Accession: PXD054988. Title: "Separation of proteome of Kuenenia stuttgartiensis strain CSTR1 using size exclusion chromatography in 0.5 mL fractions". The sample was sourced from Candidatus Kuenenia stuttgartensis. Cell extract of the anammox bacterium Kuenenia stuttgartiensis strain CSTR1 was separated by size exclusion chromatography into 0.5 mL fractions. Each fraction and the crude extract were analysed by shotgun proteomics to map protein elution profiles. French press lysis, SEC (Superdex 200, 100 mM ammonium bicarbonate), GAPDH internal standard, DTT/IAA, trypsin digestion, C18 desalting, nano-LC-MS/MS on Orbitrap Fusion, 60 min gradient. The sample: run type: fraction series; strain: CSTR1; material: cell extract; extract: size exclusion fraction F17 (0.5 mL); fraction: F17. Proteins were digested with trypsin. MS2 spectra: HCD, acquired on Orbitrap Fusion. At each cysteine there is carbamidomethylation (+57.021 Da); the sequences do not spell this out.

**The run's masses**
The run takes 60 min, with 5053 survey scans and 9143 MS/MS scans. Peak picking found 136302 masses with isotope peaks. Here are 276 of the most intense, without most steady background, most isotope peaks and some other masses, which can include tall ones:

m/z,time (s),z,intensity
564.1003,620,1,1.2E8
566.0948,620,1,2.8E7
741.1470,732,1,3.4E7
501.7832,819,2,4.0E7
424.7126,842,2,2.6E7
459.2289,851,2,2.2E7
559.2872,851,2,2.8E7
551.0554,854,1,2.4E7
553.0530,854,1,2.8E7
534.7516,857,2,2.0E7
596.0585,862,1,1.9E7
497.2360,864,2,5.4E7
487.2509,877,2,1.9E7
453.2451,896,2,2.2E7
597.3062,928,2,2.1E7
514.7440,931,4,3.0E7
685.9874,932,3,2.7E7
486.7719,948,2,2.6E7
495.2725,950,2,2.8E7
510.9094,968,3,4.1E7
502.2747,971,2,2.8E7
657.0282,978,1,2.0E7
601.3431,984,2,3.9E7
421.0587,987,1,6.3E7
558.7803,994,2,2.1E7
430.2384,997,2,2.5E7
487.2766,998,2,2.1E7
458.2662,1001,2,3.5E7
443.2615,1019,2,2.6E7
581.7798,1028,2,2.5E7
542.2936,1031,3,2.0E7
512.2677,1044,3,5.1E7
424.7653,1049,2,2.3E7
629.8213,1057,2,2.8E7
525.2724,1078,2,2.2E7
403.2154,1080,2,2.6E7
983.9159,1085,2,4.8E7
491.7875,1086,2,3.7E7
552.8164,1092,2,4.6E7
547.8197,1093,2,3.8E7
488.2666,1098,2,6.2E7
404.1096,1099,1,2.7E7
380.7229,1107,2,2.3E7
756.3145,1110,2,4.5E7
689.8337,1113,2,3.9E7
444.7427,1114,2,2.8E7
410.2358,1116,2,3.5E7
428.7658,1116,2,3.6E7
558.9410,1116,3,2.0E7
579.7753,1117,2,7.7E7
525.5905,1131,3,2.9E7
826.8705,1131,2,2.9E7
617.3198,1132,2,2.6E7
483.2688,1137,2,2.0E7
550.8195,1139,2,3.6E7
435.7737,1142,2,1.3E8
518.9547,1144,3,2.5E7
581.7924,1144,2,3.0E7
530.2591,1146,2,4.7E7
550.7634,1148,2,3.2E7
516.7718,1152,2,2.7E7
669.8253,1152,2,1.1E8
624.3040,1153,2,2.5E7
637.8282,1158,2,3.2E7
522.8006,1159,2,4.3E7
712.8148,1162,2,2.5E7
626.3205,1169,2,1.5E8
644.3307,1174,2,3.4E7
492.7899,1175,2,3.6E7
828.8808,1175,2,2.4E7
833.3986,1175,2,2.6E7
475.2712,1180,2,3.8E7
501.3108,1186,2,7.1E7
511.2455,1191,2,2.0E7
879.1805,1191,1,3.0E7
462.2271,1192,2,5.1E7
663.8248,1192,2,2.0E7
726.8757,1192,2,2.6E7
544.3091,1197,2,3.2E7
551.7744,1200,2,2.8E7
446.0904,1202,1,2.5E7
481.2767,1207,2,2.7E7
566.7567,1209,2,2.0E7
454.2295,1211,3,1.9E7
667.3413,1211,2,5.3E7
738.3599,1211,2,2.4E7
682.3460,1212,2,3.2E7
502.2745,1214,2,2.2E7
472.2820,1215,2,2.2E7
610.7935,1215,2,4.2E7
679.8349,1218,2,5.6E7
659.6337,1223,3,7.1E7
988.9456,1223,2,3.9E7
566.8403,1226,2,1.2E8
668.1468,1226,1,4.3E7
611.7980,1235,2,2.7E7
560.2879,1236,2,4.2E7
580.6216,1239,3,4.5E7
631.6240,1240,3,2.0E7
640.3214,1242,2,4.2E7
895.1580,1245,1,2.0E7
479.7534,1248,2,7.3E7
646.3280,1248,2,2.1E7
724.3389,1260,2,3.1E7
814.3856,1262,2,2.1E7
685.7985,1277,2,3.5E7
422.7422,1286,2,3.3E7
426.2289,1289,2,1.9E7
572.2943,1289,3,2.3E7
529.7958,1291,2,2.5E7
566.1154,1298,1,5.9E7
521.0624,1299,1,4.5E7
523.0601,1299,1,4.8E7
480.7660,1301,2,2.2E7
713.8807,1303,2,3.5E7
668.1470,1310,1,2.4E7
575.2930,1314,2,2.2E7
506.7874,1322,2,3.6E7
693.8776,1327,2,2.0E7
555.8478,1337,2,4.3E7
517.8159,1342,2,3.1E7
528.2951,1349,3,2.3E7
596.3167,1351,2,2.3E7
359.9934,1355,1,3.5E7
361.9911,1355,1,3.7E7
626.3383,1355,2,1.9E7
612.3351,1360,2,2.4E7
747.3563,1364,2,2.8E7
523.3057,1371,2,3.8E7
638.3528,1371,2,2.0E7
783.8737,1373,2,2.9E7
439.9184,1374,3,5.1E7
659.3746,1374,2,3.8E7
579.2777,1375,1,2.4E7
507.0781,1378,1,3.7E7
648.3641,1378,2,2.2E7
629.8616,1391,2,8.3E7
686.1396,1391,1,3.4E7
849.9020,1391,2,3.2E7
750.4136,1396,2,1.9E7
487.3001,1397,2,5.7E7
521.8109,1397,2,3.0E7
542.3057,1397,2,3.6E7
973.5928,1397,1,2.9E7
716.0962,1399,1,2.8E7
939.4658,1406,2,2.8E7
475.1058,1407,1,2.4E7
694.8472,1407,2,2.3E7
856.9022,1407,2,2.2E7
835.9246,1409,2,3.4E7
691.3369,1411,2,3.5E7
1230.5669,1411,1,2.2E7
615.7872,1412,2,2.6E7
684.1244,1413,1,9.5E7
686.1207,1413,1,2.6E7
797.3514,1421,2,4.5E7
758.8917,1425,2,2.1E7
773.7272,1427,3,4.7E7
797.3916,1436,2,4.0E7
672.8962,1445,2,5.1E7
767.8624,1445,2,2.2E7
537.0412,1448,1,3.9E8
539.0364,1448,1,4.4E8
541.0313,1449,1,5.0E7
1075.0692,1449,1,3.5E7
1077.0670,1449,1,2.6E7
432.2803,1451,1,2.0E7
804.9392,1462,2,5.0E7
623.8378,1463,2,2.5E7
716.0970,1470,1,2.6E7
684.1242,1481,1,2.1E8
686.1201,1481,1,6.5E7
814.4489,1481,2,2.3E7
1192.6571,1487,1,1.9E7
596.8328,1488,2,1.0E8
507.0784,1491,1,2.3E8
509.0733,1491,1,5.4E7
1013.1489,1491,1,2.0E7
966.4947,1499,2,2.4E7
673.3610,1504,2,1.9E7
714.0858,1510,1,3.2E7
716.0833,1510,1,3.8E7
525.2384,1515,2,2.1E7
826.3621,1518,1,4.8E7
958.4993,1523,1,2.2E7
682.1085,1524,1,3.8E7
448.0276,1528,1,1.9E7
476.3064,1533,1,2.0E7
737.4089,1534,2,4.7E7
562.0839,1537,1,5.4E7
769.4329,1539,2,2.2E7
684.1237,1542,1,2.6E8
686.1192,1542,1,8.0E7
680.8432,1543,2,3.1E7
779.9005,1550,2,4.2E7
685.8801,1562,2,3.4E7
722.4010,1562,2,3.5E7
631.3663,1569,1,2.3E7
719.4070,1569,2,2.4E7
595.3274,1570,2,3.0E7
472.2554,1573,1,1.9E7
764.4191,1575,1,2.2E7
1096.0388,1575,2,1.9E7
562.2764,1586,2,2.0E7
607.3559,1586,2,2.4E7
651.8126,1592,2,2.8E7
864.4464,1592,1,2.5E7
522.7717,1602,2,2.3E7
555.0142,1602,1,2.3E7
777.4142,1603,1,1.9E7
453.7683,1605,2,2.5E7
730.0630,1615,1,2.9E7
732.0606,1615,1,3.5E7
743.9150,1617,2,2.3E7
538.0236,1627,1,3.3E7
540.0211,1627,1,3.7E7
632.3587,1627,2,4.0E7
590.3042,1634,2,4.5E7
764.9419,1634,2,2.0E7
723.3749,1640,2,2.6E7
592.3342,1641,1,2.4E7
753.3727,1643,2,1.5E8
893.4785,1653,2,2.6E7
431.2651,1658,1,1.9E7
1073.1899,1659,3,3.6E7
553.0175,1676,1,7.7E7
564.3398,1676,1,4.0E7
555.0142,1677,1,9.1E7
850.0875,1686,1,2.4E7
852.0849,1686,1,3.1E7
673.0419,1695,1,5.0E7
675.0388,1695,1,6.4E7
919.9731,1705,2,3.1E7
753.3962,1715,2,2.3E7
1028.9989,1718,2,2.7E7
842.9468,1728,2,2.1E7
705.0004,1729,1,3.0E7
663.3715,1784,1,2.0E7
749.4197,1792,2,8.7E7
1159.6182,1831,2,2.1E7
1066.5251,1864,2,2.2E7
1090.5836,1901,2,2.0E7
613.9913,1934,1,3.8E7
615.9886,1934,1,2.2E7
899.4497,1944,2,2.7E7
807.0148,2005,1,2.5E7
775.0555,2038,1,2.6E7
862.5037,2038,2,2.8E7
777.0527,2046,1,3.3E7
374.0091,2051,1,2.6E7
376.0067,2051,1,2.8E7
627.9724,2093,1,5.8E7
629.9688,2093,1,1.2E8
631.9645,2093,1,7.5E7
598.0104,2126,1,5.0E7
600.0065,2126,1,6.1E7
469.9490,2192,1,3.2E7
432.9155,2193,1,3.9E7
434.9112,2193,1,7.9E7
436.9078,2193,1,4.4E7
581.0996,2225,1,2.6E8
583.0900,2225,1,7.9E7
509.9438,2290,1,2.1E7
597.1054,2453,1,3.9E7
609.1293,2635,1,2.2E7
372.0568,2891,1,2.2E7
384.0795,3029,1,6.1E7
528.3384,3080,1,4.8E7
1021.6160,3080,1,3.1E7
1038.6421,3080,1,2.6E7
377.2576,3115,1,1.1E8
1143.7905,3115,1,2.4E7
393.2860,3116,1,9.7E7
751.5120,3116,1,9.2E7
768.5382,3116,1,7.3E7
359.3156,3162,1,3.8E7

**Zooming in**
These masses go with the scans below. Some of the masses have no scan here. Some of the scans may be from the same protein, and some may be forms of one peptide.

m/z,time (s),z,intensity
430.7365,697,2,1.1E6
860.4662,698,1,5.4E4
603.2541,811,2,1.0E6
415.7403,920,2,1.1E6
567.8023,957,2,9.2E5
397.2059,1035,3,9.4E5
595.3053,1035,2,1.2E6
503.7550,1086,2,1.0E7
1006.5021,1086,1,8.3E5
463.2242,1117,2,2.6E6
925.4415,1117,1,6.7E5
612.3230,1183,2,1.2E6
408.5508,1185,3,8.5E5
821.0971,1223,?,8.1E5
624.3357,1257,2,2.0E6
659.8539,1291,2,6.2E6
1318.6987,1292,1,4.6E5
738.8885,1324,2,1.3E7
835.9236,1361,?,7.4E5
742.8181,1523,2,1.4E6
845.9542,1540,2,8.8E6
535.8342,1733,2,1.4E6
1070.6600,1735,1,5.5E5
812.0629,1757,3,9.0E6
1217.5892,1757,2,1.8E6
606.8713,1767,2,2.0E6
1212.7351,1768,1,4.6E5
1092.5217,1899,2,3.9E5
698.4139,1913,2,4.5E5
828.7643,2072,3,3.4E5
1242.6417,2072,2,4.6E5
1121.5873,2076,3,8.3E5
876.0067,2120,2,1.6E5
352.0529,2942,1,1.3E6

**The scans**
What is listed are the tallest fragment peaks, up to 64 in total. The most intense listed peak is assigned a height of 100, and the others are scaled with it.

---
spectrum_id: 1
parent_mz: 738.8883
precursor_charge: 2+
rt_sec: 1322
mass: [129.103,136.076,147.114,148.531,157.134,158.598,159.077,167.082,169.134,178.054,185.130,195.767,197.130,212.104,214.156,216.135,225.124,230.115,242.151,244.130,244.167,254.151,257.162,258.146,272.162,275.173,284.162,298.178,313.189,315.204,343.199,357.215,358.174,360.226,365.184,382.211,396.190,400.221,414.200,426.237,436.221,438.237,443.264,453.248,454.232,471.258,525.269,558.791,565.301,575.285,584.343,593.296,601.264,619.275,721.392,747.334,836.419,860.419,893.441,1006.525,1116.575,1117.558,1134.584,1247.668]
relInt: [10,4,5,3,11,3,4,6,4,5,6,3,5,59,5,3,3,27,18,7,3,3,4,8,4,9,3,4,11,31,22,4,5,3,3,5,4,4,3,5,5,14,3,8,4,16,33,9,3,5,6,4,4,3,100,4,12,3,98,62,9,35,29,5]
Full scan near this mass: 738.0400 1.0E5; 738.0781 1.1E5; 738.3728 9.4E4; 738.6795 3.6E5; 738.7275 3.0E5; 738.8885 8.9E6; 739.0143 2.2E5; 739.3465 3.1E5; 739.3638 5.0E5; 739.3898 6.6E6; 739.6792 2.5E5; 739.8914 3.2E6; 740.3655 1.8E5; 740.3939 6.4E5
Annotation: 129.103 [y1-H2O] | 136.076 [immonium Y] | 147.114 [y1] | 157.134 [internal-AI-CO] | 159.077 [b2] | 169.134 [internal-PV-CO] | 185.130 [internal-AI] | 197.130 [internal-PV] | 212.104 [b3-H2O] | 214.156 [internal-IQ-CO] | 230.115 [b3] | 242.151 [internal-IQ] | 254.151 [internal-SAI-H2O] | 257.162 [y2-H2O] | 258.146 [y2-NH3] | 272.162 [internal-SAI] | 275.173 [y2] | 284.162 [internal-PVS] | 313.189 [internal-AIQ] | 315.204 [a4] | 343.199 [b4] | 400.221 [internal-SAIQ] | 414.200 [internal-QIGD] | 438.237 [y3] | 443.264 [a5] | 453.248 [b5-H2O] | 454.232 [b5-NH3] | 471.258 [b5] | 525.269 [y4] | 558.791 [y10-H2O^2] | 575.285 [internal-PVSYQ] | 584.343 [b6] | 721.392 [y6] | 836.419 [y7] | 893.441 [y8] | 1006.525 [y9] | 1116.575 [y10-H2O] | 1117.558 [y10-NH3] | 1134.584 [y10] | 1247.668 [y11]
Possible sequences:
  ASAIQIGDPVSYQK | 0.99
From: Threonine synthase (KsCSTR_15440, Q1Q1K9, Kuenenia stuttgartiensis)

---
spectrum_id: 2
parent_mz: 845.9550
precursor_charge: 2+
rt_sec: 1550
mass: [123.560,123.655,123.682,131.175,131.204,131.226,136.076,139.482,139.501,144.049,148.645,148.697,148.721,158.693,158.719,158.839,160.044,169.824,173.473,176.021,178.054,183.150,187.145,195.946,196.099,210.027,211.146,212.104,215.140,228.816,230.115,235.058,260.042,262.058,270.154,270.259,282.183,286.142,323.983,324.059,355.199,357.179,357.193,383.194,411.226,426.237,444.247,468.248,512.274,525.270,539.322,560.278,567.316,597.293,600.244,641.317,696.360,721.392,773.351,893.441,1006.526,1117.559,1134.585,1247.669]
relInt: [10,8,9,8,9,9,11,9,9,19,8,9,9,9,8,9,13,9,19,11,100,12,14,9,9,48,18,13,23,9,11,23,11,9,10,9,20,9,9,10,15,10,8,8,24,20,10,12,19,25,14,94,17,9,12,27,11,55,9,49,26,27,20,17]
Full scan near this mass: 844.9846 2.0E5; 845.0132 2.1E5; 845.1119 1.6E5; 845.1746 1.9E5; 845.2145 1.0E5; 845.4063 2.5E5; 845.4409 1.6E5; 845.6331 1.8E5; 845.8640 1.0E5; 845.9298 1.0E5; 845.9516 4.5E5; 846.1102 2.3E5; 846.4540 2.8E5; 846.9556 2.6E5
Relative to scan 1, the neutral mass is about 214.13 Da heavier. The peaks in common include scan 1's y4, y6, y8, y9, y10 and y11. Shifted by that mass: scan 1's b3 to 444.247 (b5 here).
Annotation: 136.076 [immonium Y] | 187.145 [a2] | 212.104 [internal-ASA-H2O] | 215.140 [b2] | 230.115 [internal-ASA] | 286.142 [internal-IGD] | 355.199 [b4-H2O] | 383.194 [internal-IGDP] | 426.237 [b5-H2O] | 444.247 [b5] | 525.270 [y4] | 539.322 [b6-H2O] | 721.392 [y6] | 893.441 [y8] | 1006.526 [y9] | 1117.559 [y10-NH3] | 1134.585 [y10] | 1247.669 [y11]
Possible sequences:
  TLASAIQIGDPVSYQK | 0.90
From: Threonine synthase (KsCSTR_15440, Q1Q1K9, Kuenenia stuttgartiensis)

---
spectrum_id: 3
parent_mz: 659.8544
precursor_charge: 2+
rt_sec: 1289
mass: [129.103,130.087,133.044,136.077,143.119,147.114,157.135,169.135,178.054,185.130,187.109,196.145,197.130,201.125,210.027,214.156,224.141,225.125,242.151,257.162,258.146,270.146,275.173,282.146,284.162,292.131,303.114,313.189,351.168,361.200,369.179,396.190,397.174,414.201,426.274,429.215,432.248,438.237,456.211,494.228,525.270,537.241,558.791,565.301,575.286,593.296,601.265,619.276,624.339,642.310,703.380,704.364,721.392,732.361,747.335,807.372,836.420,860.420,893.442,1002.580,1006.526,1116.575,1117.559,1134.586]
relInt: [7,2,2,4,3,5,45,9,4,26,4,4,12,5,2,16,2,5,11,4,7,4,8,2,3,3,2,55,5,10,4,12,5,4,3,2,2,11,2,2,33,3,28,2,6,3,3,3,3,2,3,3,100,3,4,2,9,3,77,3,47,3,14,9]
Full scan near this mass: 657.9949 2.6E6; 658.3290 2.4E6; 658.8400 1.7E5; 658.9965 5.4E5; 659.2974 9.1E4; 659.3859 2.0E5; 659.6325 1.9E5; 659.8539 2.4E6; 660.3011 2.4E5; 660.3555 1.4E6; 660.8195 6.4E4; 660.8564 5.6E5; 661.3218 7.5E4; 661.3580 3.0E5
Against scan 1, the neutral mass is about 158.07 Da lighter. The peaks in common include scan 1's y2, y3, y4, y6, y7, y8, y9 and y10. Shifted by that mass: that scan's b4 to 185.130 (b2 here), b5 to 313.189 (b3 here), b6 to 426.274 (b4 here).
Annotation: 129.103 [y1-H2O] | 130.087 [y1-NH3] | 136.077 [immonium Y] | 147.114 [y1] | 157.135 [a2] | 169.135 [internal-PV-CO] | 185.130 [b2] | 187.109 [internal-VS] | 197.130 [internal-PV] | 214.156 [internal-IQ-CO] | 242.151 [internal-IQ] | 257.162 [y2-H2O] | 258.146 [y2-NH3] | 275.173 [y2] | 284.162 [internal-PVS] | 292.131 [internal-YQ] | 313.189 [b3] | 361.200 [y6^2] | 369.179 [internal-GDPV] | 414.201 [internal-QIGD] | 426.274 [b4] | 438.237 [y3] | 525.270 [y4] | 558.791 [y10-H2O^2] | 575.286 [internal-PVSYQ] | 624.339 [y5] | 703.380 [y6-H2O] | 704.364 [y6-NH3] | 721.392 [y6] | 836.420 [y7] | 893.442 [y8] | 1006.526 [y9] | 1116.575 [y10-H2O] | 1117.559 [y10-NH3] | 1134.586 [y10]
Possible sequences:
  AIQIGDPVSYQK | 0.99
From: Threonine synthase (KsCSTR_15440, Q1Q1K9, Kuenenia stuttgartiensis)

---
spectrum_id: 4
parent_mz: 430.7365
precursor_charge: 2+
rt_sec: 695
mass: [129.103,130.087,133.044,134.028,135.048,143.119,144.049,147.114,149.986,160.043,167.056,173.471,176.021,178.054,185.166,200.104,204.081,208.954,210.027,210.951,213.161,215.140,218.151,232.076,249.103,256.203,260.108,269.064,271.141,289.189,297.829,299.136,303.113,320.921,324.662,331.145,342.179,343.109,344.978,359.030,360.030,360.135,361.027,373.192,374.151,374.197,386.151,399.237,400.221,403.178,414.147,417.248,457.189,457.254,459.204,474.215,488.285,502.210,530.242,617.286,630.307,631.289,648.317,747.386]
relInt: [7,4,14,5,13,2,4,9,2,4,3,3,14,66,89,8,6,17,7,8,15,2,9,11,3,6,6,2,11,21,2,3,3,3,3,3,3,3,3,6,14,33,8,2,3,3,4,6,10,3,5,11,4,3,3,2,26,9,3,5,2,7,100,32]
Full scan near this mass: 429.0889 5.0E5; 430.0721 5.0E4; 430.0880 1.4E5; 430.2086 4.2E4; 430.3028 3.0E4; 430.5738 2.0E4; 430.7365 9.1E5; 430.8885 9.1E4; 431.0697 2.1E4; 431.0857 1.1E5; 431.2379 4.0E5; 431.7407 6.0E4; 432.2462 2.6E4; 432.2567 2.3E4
Annotation: 129.103 [y1-H2O] | 130.087 [y1-NH3] | 133.044 [immonium C(cam)] | 147.114 [y1] | 185.166 [a2] | 200.104 [internal-AQ] | 204.081 [internal-CA-CO] | 213.161 [b2] | 218.151 [y2] | 232.076 [internal-CA] | 260.108 [internal-VC] | 271.141 [internal-AQA] | 289.189 [y3] | 324.662 [y6^2] | 331.145 [internal-VCA] | 342.179 [internal-AQAA] | 360.135 [internal-CAQ] | 373.192 [b3] | 374.197 [y7^2] | 399.237 [y4-H2O] | 400.221 [y4-NH3] | 417.248 [y4] | 459.204 [internal-VCAQ] | 488.285 [y5] | 631.289 [y6-NH3] | 648.317 [y6] | 747.386 [y7]
Possible sequences:
  IVCAQAAK | 0.99
From: Threonine synthase (KsCSTR_15440, Q1Q1K9, Kuenenia stuttgartiensis)

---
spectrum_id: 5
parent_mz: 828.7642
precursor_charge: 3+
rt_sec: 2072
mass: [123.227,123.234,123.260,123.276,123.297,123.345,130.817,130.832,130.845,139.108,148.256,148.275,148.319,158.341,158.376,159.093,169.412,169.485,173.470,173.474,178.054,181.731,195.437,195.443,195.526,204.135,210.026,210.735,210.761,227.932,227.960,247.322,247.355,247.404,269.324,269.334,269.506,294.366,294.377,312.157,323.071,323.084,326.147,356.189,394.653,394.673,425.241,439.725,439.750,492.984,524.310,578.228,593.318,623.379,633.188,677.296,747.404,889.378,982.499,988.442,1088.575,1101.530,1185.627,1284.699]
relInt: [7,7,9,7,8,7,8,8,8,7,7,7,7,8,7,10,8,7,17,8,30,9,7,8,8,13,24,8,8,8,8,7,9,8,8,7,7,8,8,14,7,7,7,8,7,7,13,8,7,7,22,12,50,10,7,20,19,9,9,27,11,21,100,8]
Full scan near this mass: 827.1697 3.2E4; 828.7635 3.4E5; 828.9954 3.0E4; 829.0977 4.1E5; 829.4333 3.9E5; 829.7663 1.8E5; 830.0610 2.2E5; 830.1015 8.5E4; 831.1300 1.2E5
Annotation: 159.093 [immonium W] | 204.135 [y2] | 312.157 [internal-VPD] | 326.147 [internal-PGGN] | 425.241 [internal-PDVI] | 524.310 [internal-PDVIV] | 578.228 [b4] | 593.318 [y13^2] | 623.379 [internal-PDVIVV] | 677.296 [b5] | 747.404 [y8] | 889.378 [b7] | 988.442 [b8] | 1088.575 [y12] | 1101.530 [b9] | 1185.627 [y13] | 1284.699 [y14]
Possible sequences:
  FDWEVPDVIVVPGGNLGNTSAIGK | 0.90
From: Threonine synthase (KsCSTR_15440, Q1Q1K9, Kuenenia stuttgartiensis)

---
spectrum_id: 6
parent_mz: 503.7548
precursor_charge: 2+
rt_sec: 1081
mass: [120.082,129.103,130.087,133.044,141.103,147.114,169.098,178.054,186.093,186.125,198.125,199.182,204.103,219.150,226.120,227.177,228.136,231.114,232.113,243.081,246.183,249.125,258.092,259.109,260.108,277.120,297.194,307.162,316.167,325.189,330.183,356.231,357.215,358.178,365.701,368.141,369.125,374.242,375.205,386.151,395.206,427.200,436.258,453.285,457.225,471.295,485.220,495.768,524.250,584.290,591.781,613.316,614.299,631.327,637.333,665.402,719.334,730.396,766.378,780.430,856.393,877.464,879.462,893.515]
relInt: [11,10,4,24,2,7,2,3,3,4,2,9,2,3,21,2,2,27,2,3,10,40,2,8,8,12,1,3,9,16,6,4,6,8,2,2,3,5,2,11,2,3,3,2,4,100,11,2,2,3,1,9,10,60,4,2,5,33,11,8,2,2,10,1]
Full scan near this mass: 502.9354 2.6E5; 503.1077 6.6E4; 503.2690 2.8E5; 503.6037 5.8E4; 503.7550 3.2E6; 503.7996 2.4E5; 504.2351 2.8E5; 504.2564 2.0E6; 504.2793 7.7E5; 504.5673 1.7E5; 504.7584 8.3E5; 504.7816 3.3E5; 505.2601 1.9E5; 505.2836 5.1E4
Annotation: 120.082 [immonium F] | 129.103 [y1-H2O] | 130.087 [y1-NH3] | 133.044 [immonium C(cam)] | 147.114 [y1] | 198.125 [internal-PQ-CO] | 226.120 [internal-PQ] | 228.136 [internal-QV] | 232.113 [internal-VC-CO] | 246.183 [y2] | 249.125 [a2] | 258.092 [internal-CP] | 259.109 [b2-H2O] | 260.108 [internal-VC] | 277.120 [b2] | 316.167 [y5^2] | 325.189 [internal-PQV] | 356.231 [y3-H2O] | 357.215 [y3-NH3] | 358.178 [b3-H2O] | 365.701 [y6^2] | 374.242 [y3] | 386.151 [internal-CPQ] | 453.285 [y4-H2O] | 471.295 [y4] | 485.220 [internal-VCPQ] | 614.299 [y5-NH3] | 631.327 [y5] | 730.396 [y6] | 877.464 [y7]
Possible sequences:
  EFVCPQVK | 0.99
From: Threonine synthase (KsCSTR_15440, Q1Q1K9, Kuenenia stuttgartiensis)

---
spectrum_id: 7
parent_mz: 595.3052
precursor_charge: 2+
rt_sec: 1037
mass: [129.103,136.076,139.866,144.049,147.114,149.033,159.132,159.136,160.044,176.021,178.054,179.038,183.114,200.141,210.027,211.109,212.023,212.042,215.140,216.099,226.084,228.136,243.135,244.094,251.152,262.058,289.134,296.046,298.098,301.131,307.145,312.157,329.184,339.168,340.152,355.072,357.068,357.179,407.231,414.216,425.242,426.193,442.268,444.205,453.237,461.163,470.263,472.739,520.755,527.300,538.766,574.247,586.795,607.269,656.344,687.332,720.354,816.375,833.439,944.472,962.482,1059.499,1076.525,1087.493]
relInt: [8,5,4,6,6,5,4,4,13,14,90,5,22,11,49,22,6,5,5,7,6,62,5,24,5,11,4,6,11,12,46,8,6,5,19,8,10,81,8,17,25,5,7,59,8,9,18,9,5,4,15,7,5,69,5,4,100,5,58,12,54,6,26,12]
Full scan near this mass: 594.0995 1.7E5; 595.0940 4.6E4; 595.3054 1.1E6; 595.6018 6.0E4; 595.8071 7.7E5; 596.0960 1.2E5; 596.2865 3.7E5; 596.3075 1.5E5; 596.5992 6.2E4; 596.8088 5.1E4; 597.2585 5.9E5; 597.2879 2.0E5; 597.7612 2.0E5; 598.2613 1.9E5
Annotation: 129.103 [y1-H2O] | 136.076 [immonium Y] | 147.114 [y1] | 200.141 [a2] | 211.109 [b2-NH3] | 215.140 [internal-EI-CO] | 216.099 [internal-NE-CO] | 226.084 [internal-NE-H2O] | 228.136 [b2] | 243.135 [internal-EI] | 244.094 [internal-NE] | 289.134 [y2-H2O] | 298.098 [internal-HC] | 301.131 [internal-YH] | 307.145 [y2] | 329.184 [a3] | 339.168 [b3-H2O] | 340.152 [b3-NH3] | 357.179 [b3] | 414.216 [internal-IYH] | 426.193 [y3-H2O] | 442.268 [a4] | 444.205 [y3] | 453.237 [b4-NH3] | 461.163 [internal-YHC] | 470.263 [b4] | 472.739 [y7-H2O^2] | 527.300 [internal-IIYH] | 538.766 [y8^2] | 574.247 [internal-IYHC] | 586.795 [precursor-NH3^2] | 607.269 [y4] | 720.354 [y5] | 833.439 [y6] | 944.472 [y7-H2O] | 962.482 [y7] | 1059.499 [y8-NH3] | 1076.525 [y8]
Possible sequences:
  LNEIIYHCK | 0.99
From: Threonine synthase (KsCSTR_15440, Q1Q1K9, Kuenenia stuttgartiensis)

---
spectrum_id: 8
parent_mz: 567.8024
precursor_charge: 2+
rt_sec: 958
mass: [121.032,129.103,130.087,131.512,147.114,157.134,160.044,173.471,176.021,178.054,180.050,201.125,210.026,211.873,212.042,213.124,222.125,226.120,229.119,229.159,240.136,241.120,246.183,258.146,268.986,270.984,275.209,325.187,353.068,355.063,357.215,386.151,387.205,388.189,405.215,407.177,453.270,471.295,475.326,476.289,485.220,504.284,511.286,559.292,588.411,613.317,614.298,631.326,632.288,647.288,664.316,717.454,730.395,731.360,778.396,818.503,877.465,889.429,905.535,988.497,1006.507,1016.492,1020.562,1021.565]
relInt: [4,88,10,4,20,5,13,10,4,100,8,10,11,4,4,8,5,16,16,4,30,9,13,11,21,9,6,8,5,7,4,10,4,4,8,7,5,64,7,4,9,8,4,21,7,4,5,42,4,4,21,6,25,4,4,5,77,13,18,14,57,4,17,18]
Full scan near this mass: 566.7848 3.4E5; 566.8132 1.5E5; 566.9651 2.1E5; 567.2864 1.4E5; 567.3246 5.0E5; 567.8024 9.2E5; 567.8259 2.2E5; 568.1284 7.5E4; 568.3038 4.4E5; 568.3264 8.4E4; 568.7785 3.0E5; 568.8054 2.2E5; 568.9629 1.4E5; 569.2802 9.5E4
Compared with scan 6, the neutral mass is about 128.10 Da heavier. Recurring here: that scan's y1, y2, y4, y5, y6 and y7. Shifted by that mass: scan 6's b2 to 405.215 (b3 here).
Annotation: 129.103 [y1-H2O] | 130.087 [y1-NH3] | 147.114 [y1] | 226.120 [internal-PQ] | 240.136 [b2-H2O] | 241.120 [b2-NH3] | 246.183 [y2] | 258.146 [b2] | 325.187 [internal-PQV] | 357.215 [y3-NH3] | 386.151 [internal-CPQ] | 387.205 [b3-H2O] | 388.189 [b3-NH3] | 405.215 [b3] | 407.177 [internal-FVC] | 471.295 [y4] | 476.289 [a4] | 485.220 [internal-VCPQ] | 504.284 [b4] | 559.292 [precursor-NH3^2] | 614.298 [y5-NH3] | 631.326 [y5] | 647.288 [b5-NH3] | 664.316 [b5] | 730.395 [y6] | 877.465 [y7] | 889.429 [b7] | 988.497 [b8] | 1006.507 [y8]
Possible sequences:
  KEFVCPQVK | 0.99
From: Threonine synthase (KsCSTR_15440, Q1Q1K9, Kuenenia stuttgartiensis)

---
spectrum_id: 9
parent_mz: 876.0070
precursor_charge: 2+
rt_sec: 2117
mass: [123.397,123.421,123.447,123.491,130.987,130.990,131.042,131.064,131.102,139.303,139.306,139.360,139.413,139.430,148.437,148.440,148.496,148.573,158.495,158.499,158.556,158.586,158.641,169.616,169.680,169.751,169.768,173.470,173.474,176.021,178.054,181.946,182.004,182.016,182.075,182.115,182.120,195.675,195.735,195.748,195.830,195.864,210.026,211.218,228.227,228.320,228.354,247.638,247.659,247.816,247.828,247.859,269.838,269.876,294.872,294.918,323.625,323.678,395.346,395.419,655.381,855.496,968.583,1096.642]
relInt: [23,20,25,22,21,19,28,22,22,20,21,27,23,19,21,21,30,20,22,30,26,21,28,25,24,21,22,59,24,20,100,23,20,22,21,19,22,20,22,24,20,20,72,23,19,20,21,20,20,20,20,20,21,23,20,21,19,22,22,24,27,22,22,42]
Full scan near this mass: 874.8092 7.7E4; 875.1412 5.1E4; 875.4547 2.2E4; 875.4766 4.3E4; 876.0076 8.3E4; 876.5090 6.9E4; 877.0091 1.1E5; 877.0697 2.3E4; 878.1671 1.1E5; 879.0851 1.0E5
Annotation: 655.381 [y7] | 855.496 [b8] | 968.583 [b9] | 1096.642 [b10]
Possible sequences:
  DKVSLAQLIQPIANGAL | 0.45
From: Threonine synthase (KsCSTR_15440, Q1Q1K9, Kuenenia stuttgartiensis), if the peptide is right

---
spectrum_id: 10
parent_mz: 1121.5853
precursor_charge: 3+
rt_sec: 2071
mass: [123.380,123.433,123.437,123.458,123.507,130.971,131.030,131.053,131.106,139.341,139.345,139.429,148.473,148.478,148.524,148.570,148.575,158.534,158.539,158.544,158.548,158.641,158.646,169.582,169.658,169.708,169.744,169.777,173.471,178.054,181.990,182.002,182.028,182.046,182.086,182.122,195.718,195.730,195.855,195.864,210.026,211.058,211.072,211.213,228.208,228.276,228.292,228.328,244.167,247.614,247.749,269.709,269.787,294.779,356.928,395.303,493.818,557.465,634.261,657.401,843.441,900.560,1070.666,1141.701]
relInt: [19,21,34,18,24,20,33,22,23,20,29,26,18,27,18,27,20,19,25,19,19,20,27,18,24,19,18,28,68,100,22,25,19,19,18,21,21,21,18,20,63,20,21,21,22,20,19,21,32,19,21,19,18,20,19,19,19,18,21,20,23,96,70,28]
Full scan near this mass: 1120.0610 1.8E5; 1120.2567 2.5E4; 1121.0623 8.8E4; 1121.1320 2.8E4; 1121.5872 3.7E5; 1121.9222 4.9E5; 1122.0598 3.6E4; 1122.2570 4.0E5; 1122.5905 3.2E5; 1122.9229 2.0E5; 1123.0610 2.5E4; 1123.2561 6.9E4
Annotation: 244.167 [y2] | 843.441 [b18^2] | 900.560 [y8] | 1070.666 [y10] | 1141.701 [y11]
Possible sequences:
  KIPAVACASTGDTSAALAAYCAAAGIPSIVFLPK | 0.60
From: Threonine synthase (KsCSTR_15440, Q1Q1K9, Kuenenia stuttgartiensis), if the peptide is right

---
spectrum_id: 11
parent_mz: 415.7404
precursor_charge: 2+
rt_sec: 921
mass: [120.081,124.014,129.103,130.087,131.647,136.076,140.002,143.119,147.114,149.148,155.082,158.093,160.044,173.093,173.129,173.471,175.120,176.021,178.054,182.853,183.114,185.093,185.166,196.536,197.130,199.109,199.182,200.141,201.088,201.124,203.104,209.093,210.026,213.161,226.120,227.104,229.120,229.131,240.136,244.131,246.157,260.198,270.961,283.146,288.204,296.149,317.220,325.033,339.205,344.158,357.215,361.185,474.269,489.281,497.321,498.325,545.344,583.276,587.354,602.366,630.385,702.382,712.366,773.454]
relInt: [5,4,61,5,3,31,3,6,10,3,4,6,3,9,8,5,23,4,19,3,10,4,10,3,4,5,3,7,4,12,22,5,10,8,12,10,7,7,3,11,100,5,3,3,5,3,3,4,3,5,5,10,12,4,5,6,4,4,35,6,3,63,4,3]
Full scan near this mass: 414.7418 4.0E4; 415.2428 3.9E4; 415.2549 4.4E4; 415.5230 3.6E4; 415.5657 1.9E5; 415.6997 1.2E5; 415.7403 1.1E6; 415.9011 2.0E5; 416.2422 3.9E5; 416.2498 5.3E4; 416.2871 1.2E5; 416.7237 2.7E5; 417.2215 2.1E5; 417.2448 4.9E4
Annotation: 158.093 [y1-NH3] | 175.120 [y1] | 201.124 [internal-DL-CO] | 226.120 [b2-H2O] | 227.104 [b2-NH3] | 229.120 [internal-DL] | 229.131 [y2-NH3] | 244.131 [b2] | 246.157 [y2] | 339.205 [b3-H2O] | 344.158 [y3-NH3] | 357.215 [b3] | 361.185 [y3] | 474.269 [y4] | 587.354 [y5] | 702.382 [y6]
Possible sequences:
  KDLLDAR | 0.99
From: Threonine synthase (KsCSTR_15440, Q1Q1K9, Kuenenia stuttgartiensis)

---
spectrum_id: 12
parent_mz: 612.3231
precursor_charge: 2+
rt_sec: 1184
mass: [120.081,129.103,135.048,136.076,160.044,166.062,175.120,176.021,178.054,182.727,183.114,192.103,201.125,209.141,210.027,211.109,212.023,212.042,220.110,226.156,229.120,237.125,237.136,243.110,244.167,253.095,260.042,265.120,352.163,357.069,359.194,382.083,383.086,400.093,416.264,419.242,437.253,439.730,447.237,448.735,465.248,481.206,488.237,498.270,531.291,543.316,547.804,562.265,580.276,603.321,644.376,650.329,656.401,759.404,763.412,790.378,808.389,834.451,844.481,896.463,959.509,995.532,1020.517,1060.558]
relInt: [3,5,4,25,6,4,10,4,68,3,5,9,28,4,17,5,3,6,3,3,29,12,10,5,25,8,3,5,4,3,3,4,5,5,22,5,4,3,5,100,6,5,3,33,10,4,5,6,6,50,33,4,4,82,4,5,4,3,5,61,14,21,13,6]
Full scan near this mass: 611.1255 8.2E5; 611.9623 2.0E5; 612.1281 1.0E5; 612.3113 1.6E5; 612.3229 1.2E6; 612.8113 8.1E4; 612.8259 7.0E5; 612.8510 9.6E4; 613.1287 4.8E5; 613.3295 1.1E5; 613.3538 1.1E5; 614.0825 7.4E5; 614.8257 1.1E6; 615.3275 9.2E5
Annotation: 175.120 [y1] | 201.125 [a2] | 209.141 [internal-VH-CO] | 211.109 [b2-H2O] | 229.120 [b2] | 237.136 [internal-VH] | 253.095 [internal-HD] | 352.163 [internal-VHD] | 416.264 [y3] | 437.253 [a4] | 439.730 [y7-H2O^2] | 447.237 [b4-H2O] | 448.735 [y7^2] | 465.248 [b4] | 481.206 [internal-HDLD] | 498.270 [y8^2] | 531.291 [y4] | 547.804 [y9^2] | 562.265 [b5-H2O] | 580.276 [b5] | 603.321 [precursor-H2O^2] | 644.376 [y5] | 759.404 [y6] | 790.378 [b7-H2O] | 808.389 [b7] | 896.463 [y7] | 995.532 [y8]
Possible sequences:
  EVVHDLDQLR | 0.99
From: Threonine synthase (KsCSTR_15440, Q1Q1K9, Kuenenia stuttgartiensis)

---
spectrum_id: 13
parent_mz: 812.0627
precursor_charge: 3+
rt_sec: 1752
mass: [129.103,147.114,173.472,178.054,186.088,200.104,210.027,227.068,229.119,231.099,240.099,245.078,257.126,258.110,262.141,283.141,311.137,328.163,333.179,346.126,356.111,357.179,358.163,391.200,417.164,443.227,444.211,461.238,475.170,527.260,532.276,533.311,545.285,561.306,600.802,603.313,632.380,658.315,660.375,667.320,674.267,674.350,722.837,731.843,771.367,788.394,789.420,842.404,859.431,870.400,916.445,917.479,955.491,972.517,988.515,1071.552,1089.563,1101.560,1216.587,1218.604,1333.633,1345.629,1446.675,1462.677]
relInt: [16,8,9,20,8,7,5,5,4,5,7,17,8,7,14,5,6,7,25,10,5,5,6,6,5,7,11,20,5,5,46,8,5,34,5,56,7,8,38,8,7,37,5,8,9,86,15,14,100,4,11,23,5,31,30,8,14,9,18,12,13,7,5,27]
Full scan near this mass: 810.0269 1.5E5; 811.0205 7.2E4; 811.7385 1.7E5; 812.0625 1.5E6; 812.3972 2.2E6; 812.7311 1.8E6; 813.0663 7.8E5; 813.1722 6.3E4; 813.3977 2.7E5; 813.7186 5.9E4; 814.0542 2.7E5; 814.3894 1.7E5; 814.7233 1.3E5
Annotation: 129.103 [y1-H2O] | 147.114 [y1] | 186.088 [internal-AN] | 200.104 [internal-QA] | 227.068 [internal-ED-H2O] | 229.119 [internal-VE] | 231.099 [internal-TE] | 240.099 [internal-EQ-H2O] | 245.078 [internal-ED] | 257.126 [internal-ANA] | 258.110 [internal-EQ] | 262.141 [y2] | 328.163 [internal-ANAA] | 333.179 [y3] | 346.126 [internal-TED] | 357.179 [internal-VEQ] | 358.163 [internal-DEL] | 391.200 [b3] | 417.164 [internal-ATED] | 443.227 [y4-H2O] | 444.211 [y4-NH3] | 461.238 [y4] | 475.170 [internal-TEDE] | 532.276 [y5] | 533.311 [a5] | 545.285 [b10^2] | 561.306 [b5] | 600.802 [b11-H2O^2] | 603.313 [y6] | 632.380 [a6] | 658.315 [b12-H2O^2] | 660.375 [b6] | 667.320 [b12^2] | 674.350 [y7] | 722.837 [b13-H2O^2] | 731.843 [b13^2] | 771.367 [y8-NH3] | 788.394 [y8] | 789.420 [b7] | 842.404 [y9-NH3] | 859.431 [y9] | 916.445 [b17^2] | 917.479 [b8] | 955.491 [y10-NH3] | 972.517 [y10] | 988.515 [b9] | 1071.552 [b10-H2O] | 1089.563 [b10] | 1101.560 [y11] | 1216.587 [y12] | 1218.604 [b11] | 1333.633 [b12] | 1345.629 [y13] | 1446.675 [y14] | 1462.677 [b13]
Possible sequences:
  KFDGIVEQATEDELANAAAQADK | 0.99
From: Threonine synthase (KsCSTR_15440, Q1Q1K9, Kuenenia stuttgartiensis)

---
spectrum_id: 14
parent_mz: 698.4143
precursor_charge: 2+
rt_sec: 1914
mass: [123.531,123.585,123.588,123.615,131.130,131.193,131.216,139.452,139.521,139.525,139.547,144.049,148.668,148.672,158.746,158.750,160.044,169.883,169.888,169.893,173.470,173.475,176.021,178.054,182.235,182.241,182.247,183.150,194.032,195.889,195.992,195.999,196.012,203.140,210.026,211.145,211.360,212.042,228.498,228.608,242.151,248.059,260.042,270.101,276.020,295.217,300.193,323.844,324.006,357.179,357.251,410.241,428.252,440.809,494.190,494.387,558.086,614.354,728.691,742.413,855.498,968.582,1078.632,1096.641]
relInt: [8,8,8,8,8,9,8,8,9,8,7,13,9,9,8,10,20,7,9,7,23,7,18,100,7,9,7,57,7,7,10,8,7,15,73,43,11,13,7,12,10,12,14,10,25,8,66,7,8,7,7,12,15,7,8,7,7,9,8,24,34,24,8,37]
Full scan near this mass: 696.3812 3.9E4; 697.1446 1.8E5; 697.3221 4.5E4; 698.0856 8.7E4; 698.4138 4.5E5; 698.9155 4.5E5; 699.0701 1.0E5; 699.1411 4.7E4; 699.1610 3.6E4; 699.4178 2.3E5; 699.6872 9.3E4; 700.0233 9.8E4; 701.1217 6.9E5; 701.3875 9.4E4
Annotation: 203.140 [y2] | 300.193 [y3] | 410.241 [y4-H2O] | 428.252 [y4] | 614.354 [b6] | 742.413 [b7] | 855.498 [b8] | 968.582 [b9] | 1078.632 [b10-H2O] | 1096.641 [b10]
Possible sequences:
  DKVSLAQLIQPIA | 0.99
From: Threonine synthase (KsCSTR_15440, Q1Q1K9, Kuenenia stuttgartiensis)

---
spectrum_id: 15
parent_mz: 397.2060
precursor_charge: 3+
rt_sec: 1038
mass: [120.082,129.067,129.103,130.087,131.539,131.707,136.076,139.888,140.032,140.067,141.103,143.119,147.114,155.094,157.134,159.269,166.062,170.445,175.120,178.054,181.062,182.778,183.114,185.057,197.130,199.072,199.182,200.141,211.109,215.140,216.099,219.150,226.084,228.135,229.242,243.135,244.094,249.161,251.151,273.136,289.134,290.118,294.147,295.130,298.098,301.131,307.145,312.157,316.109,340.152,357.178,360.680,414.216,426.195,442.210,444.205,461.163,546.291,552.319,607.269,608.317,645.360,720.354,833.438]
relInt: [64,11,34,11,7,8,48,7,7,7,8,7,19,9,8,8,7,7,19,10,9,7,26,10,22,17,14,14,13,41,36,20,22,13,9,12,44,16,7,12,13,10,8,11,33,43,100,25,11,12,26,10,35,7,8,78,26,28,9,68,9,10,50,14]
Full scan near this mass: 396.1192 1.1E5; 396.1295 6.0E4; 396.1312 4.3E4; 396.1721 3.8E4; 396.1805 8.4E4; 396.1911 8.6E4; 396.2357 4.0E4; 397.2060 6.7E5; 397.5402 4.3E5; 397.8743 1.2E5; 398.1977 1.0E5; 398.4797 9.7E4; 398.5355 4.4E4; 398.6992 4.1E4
The same neutral mass as scan 7, at another charge and at about the same time. Shared peaks include that scan's b2, b3, y1, y2, y3, y4, y5 and y6.
Annotation: 129.103 [y1-H2O] | 130.087 [y1-NH3] | 136.076 [immonium Y] | 147.114 [y1] | 200.141 [a2] | 211.109 [b2-NH3] | 228.135 [b2] | 289.134 [y2-H2O] | 290.118 [y2-NH3] | 307.145 [y2] | 340.152 [b3-NH3] | 357.178 [b3] | 360.680 [y5^2] | 414.216 [internal-IYH] | 426.195 [y3-H2O] | 444.205 [y3] | 461.163 [internal-YHC] | 607.269 [y4] | 720.354 [y5] | 833.438 [y6]
Possible sequences:
  LNEIIYHCK | 0.99
From: Threonine synthase (KsCSTR_15440, Q1Q1K9, Kuenenia stuttgartiensis)

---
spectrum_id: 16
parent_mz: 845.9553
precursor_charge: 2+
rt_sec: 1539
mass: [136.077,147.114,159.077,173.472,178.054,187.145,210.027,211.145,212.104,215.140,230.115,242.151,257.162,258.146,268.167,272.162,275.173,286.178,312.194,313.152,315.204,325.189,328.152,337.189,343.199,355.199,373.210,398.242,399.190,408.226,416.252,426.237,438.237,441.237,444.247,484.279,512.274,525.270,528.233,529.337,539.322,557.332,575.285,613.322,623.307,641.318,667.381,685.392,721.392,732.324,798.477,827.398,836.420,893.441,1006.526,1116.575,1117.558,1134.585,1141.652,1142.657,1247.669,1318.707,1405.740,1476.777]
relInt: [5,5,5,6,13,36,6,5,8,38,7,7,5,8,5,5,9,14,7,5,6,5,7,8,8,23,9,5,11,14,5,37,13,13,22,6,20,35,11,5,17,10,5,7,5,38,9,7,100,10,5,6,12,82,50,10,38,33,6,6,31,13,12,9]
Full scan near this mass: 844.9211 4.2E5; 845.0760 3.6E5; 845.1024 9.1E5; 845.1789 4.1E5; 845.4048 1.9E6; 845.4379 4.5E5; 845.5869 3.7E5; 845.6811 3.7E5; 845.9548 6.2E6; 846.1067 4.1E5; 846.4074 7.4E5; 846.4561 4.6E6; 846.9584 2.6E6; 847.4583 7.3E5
The same precursor as scan 2 and at about the same time. The peaks in common include scan 2's b2, b5, y4, y6, y8, y9, y10 and y11.
Annotation: 136.077 [immonium Y] | 147.114 [y1] | 159.077 [internal-AS] | 187.145 [a2] | 212.104 [internal-ASA-H2O] | 215.140 [b2] | 230.115 [internal-ASA] | 242.151 [internal-IQ] | 257.162 [y2-H2O] | 258.146 [y2-NH3] | 268.167 [b3-H2O] | 272.162 [internal-LAS] | 275.173 [y2] | 286.178 [b3] | 343.199 [internal-LASA] | 355.199 [b4-H2O] | 373.210 [b4] | 399.190 [internal-DPVS] | 416.252 [a5] | 426.237 [b5-H2O] | 438.237 [y3] | 444.247 [b5] | 525.270 [y4] | 529.337 [a6] | 539.322 [b6-H2O] | 557.332 [b6] | 575.285 [internal-PVSYQ] | 667.381 [b7-H2O] | 685.392 [b7] | 721.392 [y6] | 798.477 [b8] | 836.420 [y7] | 893.441 [y8] | 1006.526 [y9] | 1116.575 [y10-H2O] | 1117.558 [y10-NH3] | 1134.585 [y10] | 1247.669 [y11] | 1318.707 [y12] | 1405.740 [y13] | 1476.777 [y14]
Possible sequences:
  TLASAIQIGDPVSYQK | 0.99
From: Threonine synthase (KsCSTR_15440, Q1Q1K9, Kuenenia stuttgartiensis)

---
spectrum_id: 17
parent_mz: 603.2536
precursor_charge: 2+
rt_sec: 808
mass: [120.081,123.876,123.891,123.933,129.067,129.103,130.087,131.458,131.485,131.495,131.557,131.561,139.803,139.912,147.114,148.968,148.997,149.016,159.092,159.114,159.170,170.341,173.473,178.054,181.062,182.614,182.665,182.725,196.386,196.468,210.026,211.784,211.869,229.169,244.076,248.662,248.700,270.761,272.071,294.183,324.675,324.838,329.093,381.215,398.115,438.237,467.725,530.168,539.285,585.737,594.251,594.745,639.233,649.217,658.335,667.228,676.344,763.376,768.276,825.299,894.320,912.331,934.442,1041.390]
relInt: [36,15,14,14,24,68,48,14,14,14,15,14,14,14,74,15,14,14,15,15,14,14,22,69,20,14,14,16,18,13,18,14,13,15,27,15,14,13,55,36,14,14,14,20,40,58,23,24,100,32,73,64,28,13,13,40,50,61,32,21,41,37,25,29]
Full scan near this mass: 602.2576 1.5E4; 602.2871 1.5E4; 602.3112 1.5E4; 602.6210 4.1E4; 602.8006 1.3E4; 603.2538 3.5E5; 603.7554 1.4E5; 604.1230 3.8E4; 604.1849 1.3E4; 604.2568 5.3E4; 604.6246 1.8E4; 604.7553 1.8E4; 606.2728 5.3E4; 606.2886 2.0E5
Annotation: 120.081 [immonium F] | 129.103 [y1-H2O] | 130.087 [y1-NH3] | 147.114 [y1] | 244.076 [a2] | 272.071 [b2] | 294.183 [y2] | 329.093 [b3] | 381.215 [y3] | 438.237 [y4] | 467.725 [y9^2] | 530.168 [b5] | 539.285 [y5] | 594.251 [precursor-H2O^2] | 594.745 [precursor-NH3^2] | 639.233 [a6] | 649.217 [b6-H2O] | 658.335 [y6-H2O] | 667.228 [b6] | 676.344 [y6] | 763.376 [y7] | 768.276 [b7] | 825.299 [b8] | 894.320 [b9-H2O] | 912.331 [b9] | 934.442 [y9] | 1041.390 [b10-H2O]
Possible sequences:
  (-17.03)-QCGNSHTGSFK | 0.99
From: Threonine synthase (KsCSTR_15440, Q1Q1K9, Kuenenia stuttgartiensis)

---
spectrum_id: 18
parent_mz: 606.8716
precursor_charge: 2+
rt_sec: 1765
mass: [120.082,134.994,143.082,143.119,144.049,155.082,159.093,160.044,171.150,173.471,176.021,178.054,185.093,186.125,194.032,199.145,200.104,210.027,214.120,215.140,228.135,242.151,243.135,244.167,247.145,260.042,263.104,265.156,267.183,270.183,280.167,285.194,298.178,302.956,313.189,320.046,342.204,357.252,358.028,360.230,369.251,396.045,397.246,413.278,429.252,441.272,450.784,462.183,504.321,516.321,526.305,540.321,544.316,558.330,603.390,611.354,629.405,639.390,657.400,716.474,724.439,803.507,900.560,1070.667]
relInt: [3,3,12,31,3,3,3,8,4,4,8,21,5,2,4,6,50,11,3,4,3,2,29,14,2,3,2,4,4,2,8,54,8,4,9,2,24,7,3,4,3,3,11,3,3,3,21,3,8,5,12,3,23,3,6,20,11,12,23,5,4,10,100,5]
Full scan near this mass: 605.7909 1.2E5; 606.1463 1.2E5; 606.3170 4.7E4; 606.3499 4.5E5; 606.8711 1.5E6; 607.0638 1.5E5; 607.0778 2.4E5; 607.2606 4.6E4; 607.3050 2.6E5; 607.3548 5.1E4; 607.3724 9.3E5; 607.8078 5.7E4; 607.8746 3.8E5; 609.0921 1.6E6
Annotation: 120.082 [immonium F] | 143.082 [b2] | 200.104 [b3] | 242.151 [internal-AGI] | 244.167 [y2] | 280.167 [internal-IPS-H2O] | 285.194 [a4] | 298.178 [internal-IPS] | 313.189 [b4] | 357.252 [y3] | 360.230 [internal-IVF] | 397.246 [internal-PSIV] | 450.784 [y8^2] | 504.321 [y4] | 544.316 [internal-PSIVF] | 603.390 [y5] | 657.400 [internal-PSIVFL] | 716.474 [y6] | 803.507 [y7] | 900.560 [y8] | 1070.667 [y10]
Possible sequences:
  AAGIPSIVFLPK | 0.99
From: Threonine synthase (KsCSTR_15440, Q1Q1K9, Kuenenia stuttgartiensis)

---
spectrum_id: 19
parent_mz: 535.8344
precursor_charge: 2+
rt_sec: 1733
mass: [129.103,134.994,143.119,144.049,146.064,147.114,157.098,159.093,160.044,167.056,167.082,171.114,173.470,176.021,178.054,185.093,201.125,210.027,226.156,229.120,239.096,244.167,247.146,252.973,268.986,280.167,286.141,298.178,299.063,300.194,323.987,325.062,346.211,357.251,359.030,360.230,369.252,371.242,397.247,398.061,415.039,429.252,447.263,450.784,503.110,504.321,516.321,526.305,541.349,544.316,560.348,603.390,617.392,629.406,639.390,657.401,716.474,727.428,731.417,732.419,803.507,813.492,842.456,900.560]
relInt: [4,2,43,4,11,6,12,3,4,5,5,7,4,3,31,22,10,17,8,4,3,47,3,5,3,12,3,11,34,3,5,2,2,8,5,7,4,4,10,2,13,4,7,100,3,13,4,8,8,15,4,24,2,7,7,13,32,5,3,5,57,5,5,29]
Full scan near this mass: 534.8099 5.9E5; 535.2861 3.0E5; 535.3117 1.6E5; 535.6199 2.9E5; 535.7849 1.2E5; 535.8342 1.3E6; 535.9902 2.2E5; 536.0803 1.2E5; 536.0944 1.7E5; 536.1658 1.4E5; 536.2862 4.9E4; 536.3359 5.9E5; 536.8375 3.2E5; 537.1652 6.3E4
Against scan 18, the neutral mass is about 142.07 Da lighter. Shared peaks include scan 18's y2, y3, y4, y5, y6, y7, y8 and y8^2. Shifted by that mass: scan 18's b4 to 171.114 (b2 here).
Annotation: 129.103 [y1-H2O] | 143.119 [a2] | 147.114 [y1] | 157.098 [internal-PS-CO] | 167.082 [internal-PS-H2O] | 171.114 [b2] | 185.093 [internal-PS] | 201.125 [internal-SI] | 226.156 [y2-H2O] | 244.167 [y2] | 247.146 [internal-VF] | 280.167 [internal-IPS-H2O] | 298.178 [internal-IPS] | 300.194 [internal-SIV] | 357.251 [y3] | 360.230 [internal-IVF] | 397.247 [internal-PSIV] | 447.263 [internal-SIVF] | 450.784 [y8^2] | 504.321 [y4] | 544.316 [internal-PSIVF] | 603.390 [y5] | 657.401 [internal-PSIVFL] | 716.474 [y6] | 803.507 [y7] | 900.560 [y8]
Possible sequences:
  GIPSIVFLPK | 0.99
From: Threonine synthase (KsCSTR_15440, Q1Q1K9, Kuenenia stuttgartiensis)

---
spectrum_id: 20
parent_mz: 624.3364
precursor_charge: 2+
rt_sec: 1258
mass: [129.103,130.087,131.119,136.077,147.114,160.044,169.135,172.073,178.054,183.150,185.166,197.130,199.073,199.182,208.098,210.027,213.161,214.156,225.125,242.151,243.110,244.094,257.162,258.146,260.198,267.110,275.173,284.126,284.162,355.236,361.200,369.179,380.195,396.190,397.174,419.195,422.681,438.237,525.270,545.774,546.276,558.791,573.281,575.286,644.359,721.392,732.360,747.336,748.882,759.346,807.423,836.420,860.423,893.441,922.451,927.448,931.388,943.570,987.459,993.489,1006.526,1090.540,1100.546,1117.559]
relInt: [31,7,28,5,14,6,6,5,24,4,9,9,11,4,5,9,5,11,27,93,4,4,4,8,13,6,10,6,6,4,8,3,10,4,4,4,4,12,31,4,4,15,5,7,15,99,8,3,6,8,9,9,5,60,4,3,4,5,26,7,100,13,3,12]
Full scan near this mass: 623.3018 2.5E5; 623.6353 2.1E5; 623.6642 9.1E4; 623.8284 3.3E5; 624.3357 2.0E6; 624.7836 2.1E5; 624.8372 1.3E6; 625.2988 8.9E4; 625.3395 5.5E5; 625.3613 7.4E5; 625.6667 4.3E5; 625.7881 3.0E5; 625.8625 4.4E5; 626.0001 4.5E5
Relative to scan 3, this peptide measures about 71.04 Da lighter. Shared peaks include scan 3's y2, y3, y4, y6, y6^2, y7, y8 and y9. Moved by the same mass: scan 3's b3 to 242.151 (b2 here), b4 to 355.236 (b3 here).
Annotation: 129.103 [y1-H2O] | 130.087 [y1-NH3] | 136.077 [immonium Y] | 147.114 [y1] | 169.135 [internal-PV-CO] | 197.130 [internal-PV] | 214.156 [a2] | 225.125 [b2-NH3] | 242.151 [b2] | 257.162 [y2-H2O] | 258.146 [y2-NH3] | 275.173 [y2] | 284.162 [internal-PVS] | 355.236 [b3] | 361.200 [y6^2] | 369.179 [internal-GDPV] | 438.237 [y3] | 525.270 [y4] | 558.791 [y10-H2O^2] | 575.286 [internal-PVSYQ] | 721.392 [y6] | 836.420 [y7] | 893.441 [y8] | 1006.526 [y9] | 1117.559 [y10-NH3]
Possible sequences:
  IQIGDPVSYQK | 0.99
From: Threonine synthase (KsCSTR_15440, Q1Q1K9, Kuenenia stuttgartiensis)

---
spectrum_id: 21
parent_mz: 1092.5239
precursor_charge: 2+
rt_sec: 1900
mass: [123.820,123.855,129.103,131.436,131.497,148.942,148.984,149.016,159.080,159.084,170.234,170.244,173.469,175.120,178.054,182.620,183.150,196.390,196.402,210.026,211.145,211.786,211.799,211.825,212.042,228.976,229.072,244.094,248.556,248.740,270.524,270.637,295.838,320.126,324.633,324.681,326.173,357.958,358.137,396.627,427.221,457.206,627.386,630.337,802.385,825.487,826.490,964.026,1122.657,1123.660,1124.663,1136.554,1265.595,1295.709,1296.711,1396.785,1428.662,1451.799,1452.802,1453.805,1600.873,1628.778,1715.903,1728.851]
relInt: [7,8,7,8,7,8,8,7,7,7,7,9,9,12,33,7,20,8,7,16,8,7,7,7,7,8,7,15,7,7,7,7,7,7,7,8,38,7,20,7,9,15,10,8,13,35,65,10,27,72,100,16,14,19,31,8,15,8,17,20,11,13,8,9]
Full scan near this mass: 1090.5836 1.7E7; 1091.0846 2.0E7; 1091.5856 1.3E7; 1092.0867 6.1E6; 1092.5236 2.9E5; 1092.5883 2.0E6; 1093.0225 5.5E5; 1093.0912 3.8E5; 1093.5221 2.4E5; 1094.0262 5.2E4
Annotation: 175.120 [y1] | 244.094 [b2] | 358.137 [b3] | 457.206 [b4] | 1136.554 [y10] | 1265.595 [y11] | 1428.662 [y12] | 1628.778 [y14]
Possible sequences:
  NENVVSLYEGGSNLFWAER | 0.90
From: Threonine synthase (KsCSTR_15440, Q1Q1K9, Kuenenia stuttgartiensis)

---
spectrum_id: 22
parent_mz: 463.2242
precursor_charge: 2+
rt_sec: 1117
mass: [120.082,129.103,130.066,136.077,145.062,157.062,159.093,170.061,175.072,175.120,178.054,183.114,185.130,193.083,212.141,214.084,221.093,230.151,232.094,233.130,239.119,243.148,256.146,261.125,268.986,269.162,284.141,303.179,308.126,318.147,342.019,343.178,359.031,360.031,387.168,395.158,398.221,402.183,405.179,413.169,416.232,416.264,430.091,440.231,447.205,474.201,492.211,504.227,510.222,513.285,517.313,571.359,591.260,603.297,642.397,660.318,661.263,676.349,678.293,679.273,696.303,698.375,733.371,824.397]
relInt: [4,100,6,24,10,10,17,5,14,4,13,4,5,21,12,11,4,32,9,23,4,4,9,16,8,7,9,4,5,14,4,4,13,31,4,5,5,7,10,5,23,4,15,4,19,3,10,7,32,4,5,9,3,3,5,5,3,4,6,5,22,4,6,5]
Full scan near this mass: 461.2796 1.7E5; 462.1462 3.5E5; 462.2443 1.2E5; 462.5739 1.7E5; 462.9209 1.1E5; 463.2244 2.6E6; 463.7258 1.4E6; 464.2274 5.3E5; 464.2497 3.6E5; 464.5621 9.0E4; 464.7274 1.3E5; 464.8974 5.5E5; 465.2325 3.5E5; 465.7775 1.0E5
Annotation: 136.077 [immonium Y] | 159.093 [immonium W] | 175.072 [y2-H2O] | 193.083 [y2] | 212.141 [b2-H2O] | 230.151 [b2] | 232.094 [y3-H2O] | 308.126 [internal-YGS] | 318.147 [internal-PYG] | 395.158 [y4-H2O] | 398.221 [b3-H2O] | 405.179 [internal-PYGS] | 413.169 [y4] | 416.232 [b3] | 447.205 [internal-WPY] | 492.211 [y5-H2O] | 504.227 [internal-WPYG] | 510.222 [y5] | 513.285 [b4] | 676.349 [b5] | 678.293 [y6-H2O] | 696.303 [y6] | 733.371 [b6] | 824.397 [y7]
Possible sequences:
  TKWPYGSS | 0.99
From: Threonine synthase (KsCSTR_15440, Q1Q1K9, Kuenenia stuttgartiensis)

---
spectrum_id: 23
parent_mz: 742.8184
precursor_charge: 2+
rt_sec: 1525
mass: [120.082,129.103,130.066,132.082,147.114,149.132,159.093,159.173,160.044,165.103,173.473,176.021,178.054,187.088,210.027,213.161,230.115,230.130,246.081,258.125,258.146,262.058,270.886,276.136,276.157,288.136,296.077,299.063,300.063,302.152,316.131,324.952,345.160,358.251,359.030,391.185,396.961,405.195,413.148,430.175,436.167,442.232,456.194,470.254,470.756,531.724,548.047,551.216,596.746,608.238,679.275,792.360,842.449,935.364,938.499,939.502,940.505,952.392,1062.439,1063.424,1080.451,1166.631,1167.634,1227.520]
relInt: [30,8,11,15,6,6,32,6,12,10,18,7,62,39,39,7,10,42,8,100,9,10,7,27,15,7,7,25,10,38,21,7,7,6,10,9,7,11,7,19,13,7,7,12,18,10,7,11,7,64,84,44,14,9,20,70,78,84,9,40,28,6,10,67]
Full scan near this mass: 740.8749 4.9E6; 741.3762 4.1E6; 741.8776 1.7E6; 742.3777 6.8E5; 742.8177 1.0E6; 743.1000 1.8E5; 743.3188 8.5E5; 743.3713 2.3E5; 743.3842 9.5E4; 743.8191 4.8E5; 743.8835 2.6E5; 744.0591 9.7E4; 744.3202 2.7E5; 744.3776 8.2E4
Annotation: 120.082 [immonium F] | 129.103 [y1-H2O] | 147.114 [y1] | 159.093 [immonium W] | 230.130 [a2] | 258.125 [b2] | 258.146 [y2-H2O] | 276.136 [internal-FQ] | 276.157 [y2] | 345.160 [internal-CIA] | 391.185 [y3] | 405.195 [b3] | 436.167 [internal-FQC] | 531.724 [y9-H2O^2] | 551.216 [y4] | 608.238 [y5] | 679.275 [y6] | 792.360 [y7] | 935.364 [y8-NH3] | 952.392 [y8] | 1062.439 [y9-H2O] | 1063.424 [y9-NH3] | 1080.451 [y9] | 1227.520 [y10]
Possible sequences:
  AWFQCIAGCDEK | 0.99
From: Threonine synthase (KsCSTR_15440, Q1Q1K9, Kuenenia stuttgartiensis)

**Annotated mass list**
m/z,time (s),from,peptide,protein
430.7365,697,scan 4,IVCAQAAK,Threonine synthase (Q1Q1K9)
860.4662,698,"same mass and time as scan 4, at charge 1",IVCAQAAK,Threonine synthase (Q1Q1K9)
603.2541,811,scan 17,(-17.03)-QCGNSHTGSFK,Threonine synthase (Q1Q1K9)
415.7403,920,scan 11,KDLLDAR,Threonine synthase (Q1Q1K9)
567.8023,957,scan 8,KEFVCPQVK,Threonine synthase (Q1Q1K9)
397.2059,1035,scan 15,LNEIIYHCK,Threonine synthase (Q1Q1K9)
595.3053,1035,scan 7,LNEIIYHCK,Threonine synthase (Q1Q1K9)
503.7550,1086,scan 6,EFVCPQVK,Threonine synthase (Q1Q1K9)
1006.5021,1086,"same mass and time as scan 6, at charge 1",EFVCPQVK,Threonine synthase (Q1Q1K9)
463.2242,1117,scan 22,TKWPYGSS,Threonine synthase (Q1Q1K9)
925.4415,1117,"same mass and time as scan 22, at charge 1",TKWPYGSS,Threonine synthase (Q1Q1K9)
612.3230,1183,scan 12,EVVHDLDQLR,Threonine synthase (Q1Q1K9)
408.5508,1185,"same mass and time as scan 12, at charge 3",EVVHDLDQLR,Threonine synthase (Q1Q1K9)
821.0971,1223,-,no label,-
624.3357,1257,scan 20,IQIGDPVSYQK,Threonine synthase (Q1Q1K9)
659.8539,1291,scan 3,AIQIGDPVSYQK,Threonine synthase (Q1Q1K9)
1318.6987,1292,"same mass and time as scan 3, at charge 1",AIQIGDPVSYQK,Threonine synthase (Q1Q1K9)
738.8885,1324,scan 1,ASAIQIGDPVSYQK,Threonine synthase (Q1Q1K9)
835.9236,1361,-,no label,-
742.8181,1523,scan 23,AWFQCIAGCDEK,Threonine synthase (Q1Q1K9)
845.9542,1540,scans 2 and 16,TLASAIQIGDPVSYQK,Threonine synthase (Q1Q1K9)
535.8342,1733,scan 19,GIPSIVFLPK,Threonine synthase (Q1Q1K9)
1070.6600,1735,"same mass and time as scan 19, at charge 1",GIPSIVFLPK,Threonine synthase (Q1Q1K9)
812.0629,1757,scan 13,KFDGIVEQATEDELANAAAQADK,Threonine synthase (Q1Q1K9)
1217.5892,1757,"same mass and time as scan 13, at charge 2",KFDGIVEQATEDELANAAAQADK,Threonine synthase (Q1Q1K9)
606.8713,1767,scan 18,AAGIPSIVFLPK,Threonine synthase (Q1Q1K9)
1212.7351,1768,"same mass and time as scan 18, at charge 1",AAGIPSIVFLPK,Threonine synthase (Q1Q1K9)
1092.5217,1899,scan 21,NENVVSLYEGGSNLFWAER,Threonine synthase (Q1Q1K9)
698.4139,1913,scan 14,DKVSLAQLIQPIA,Threonine synthase (Q1Q1K9)
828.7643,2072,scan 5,FDWEVPDVIVVPGGNLGNTSAIGK,Threonine synthase (Q1Q1K9)
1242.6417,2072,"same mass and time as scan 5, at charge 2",FDWEVPDVIVVPGGNLGNTSAIGK,Threonine synthase (Q1Q1K9)
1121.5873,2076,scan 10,KIPAVACASTGDTSAALAAYCAAAGIPSIVFLPK (uncertain),"Threonine synthase (Q1Q1K9), if the peptide is right"
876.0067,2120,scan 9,DKVSLAQLIQPIANGAL (only a guess),"Threonine synthase (Q1Q1K9), if the peptide is right"
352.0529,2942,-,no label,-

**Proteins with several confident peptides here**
- Scans 1, 2, 3, 4, 5, 6, 7, 8, 11, 12, 13, 14, 15, 16, 17, 18, 19, 20, 21, 22 and 23: 19 peptides of Threonine synthase (KsCSTR_15440, Q1Q1K9, Kuenenia stuttgartiensis). These scans cover residues 5-16, 19-27, 34-43, 51-57, 61-68, 73-100, 114-124, 166-190, 243-266, 283-290, 313-328 and 335-357 of its 445 residues. Scans 9 and 10 may belong here too.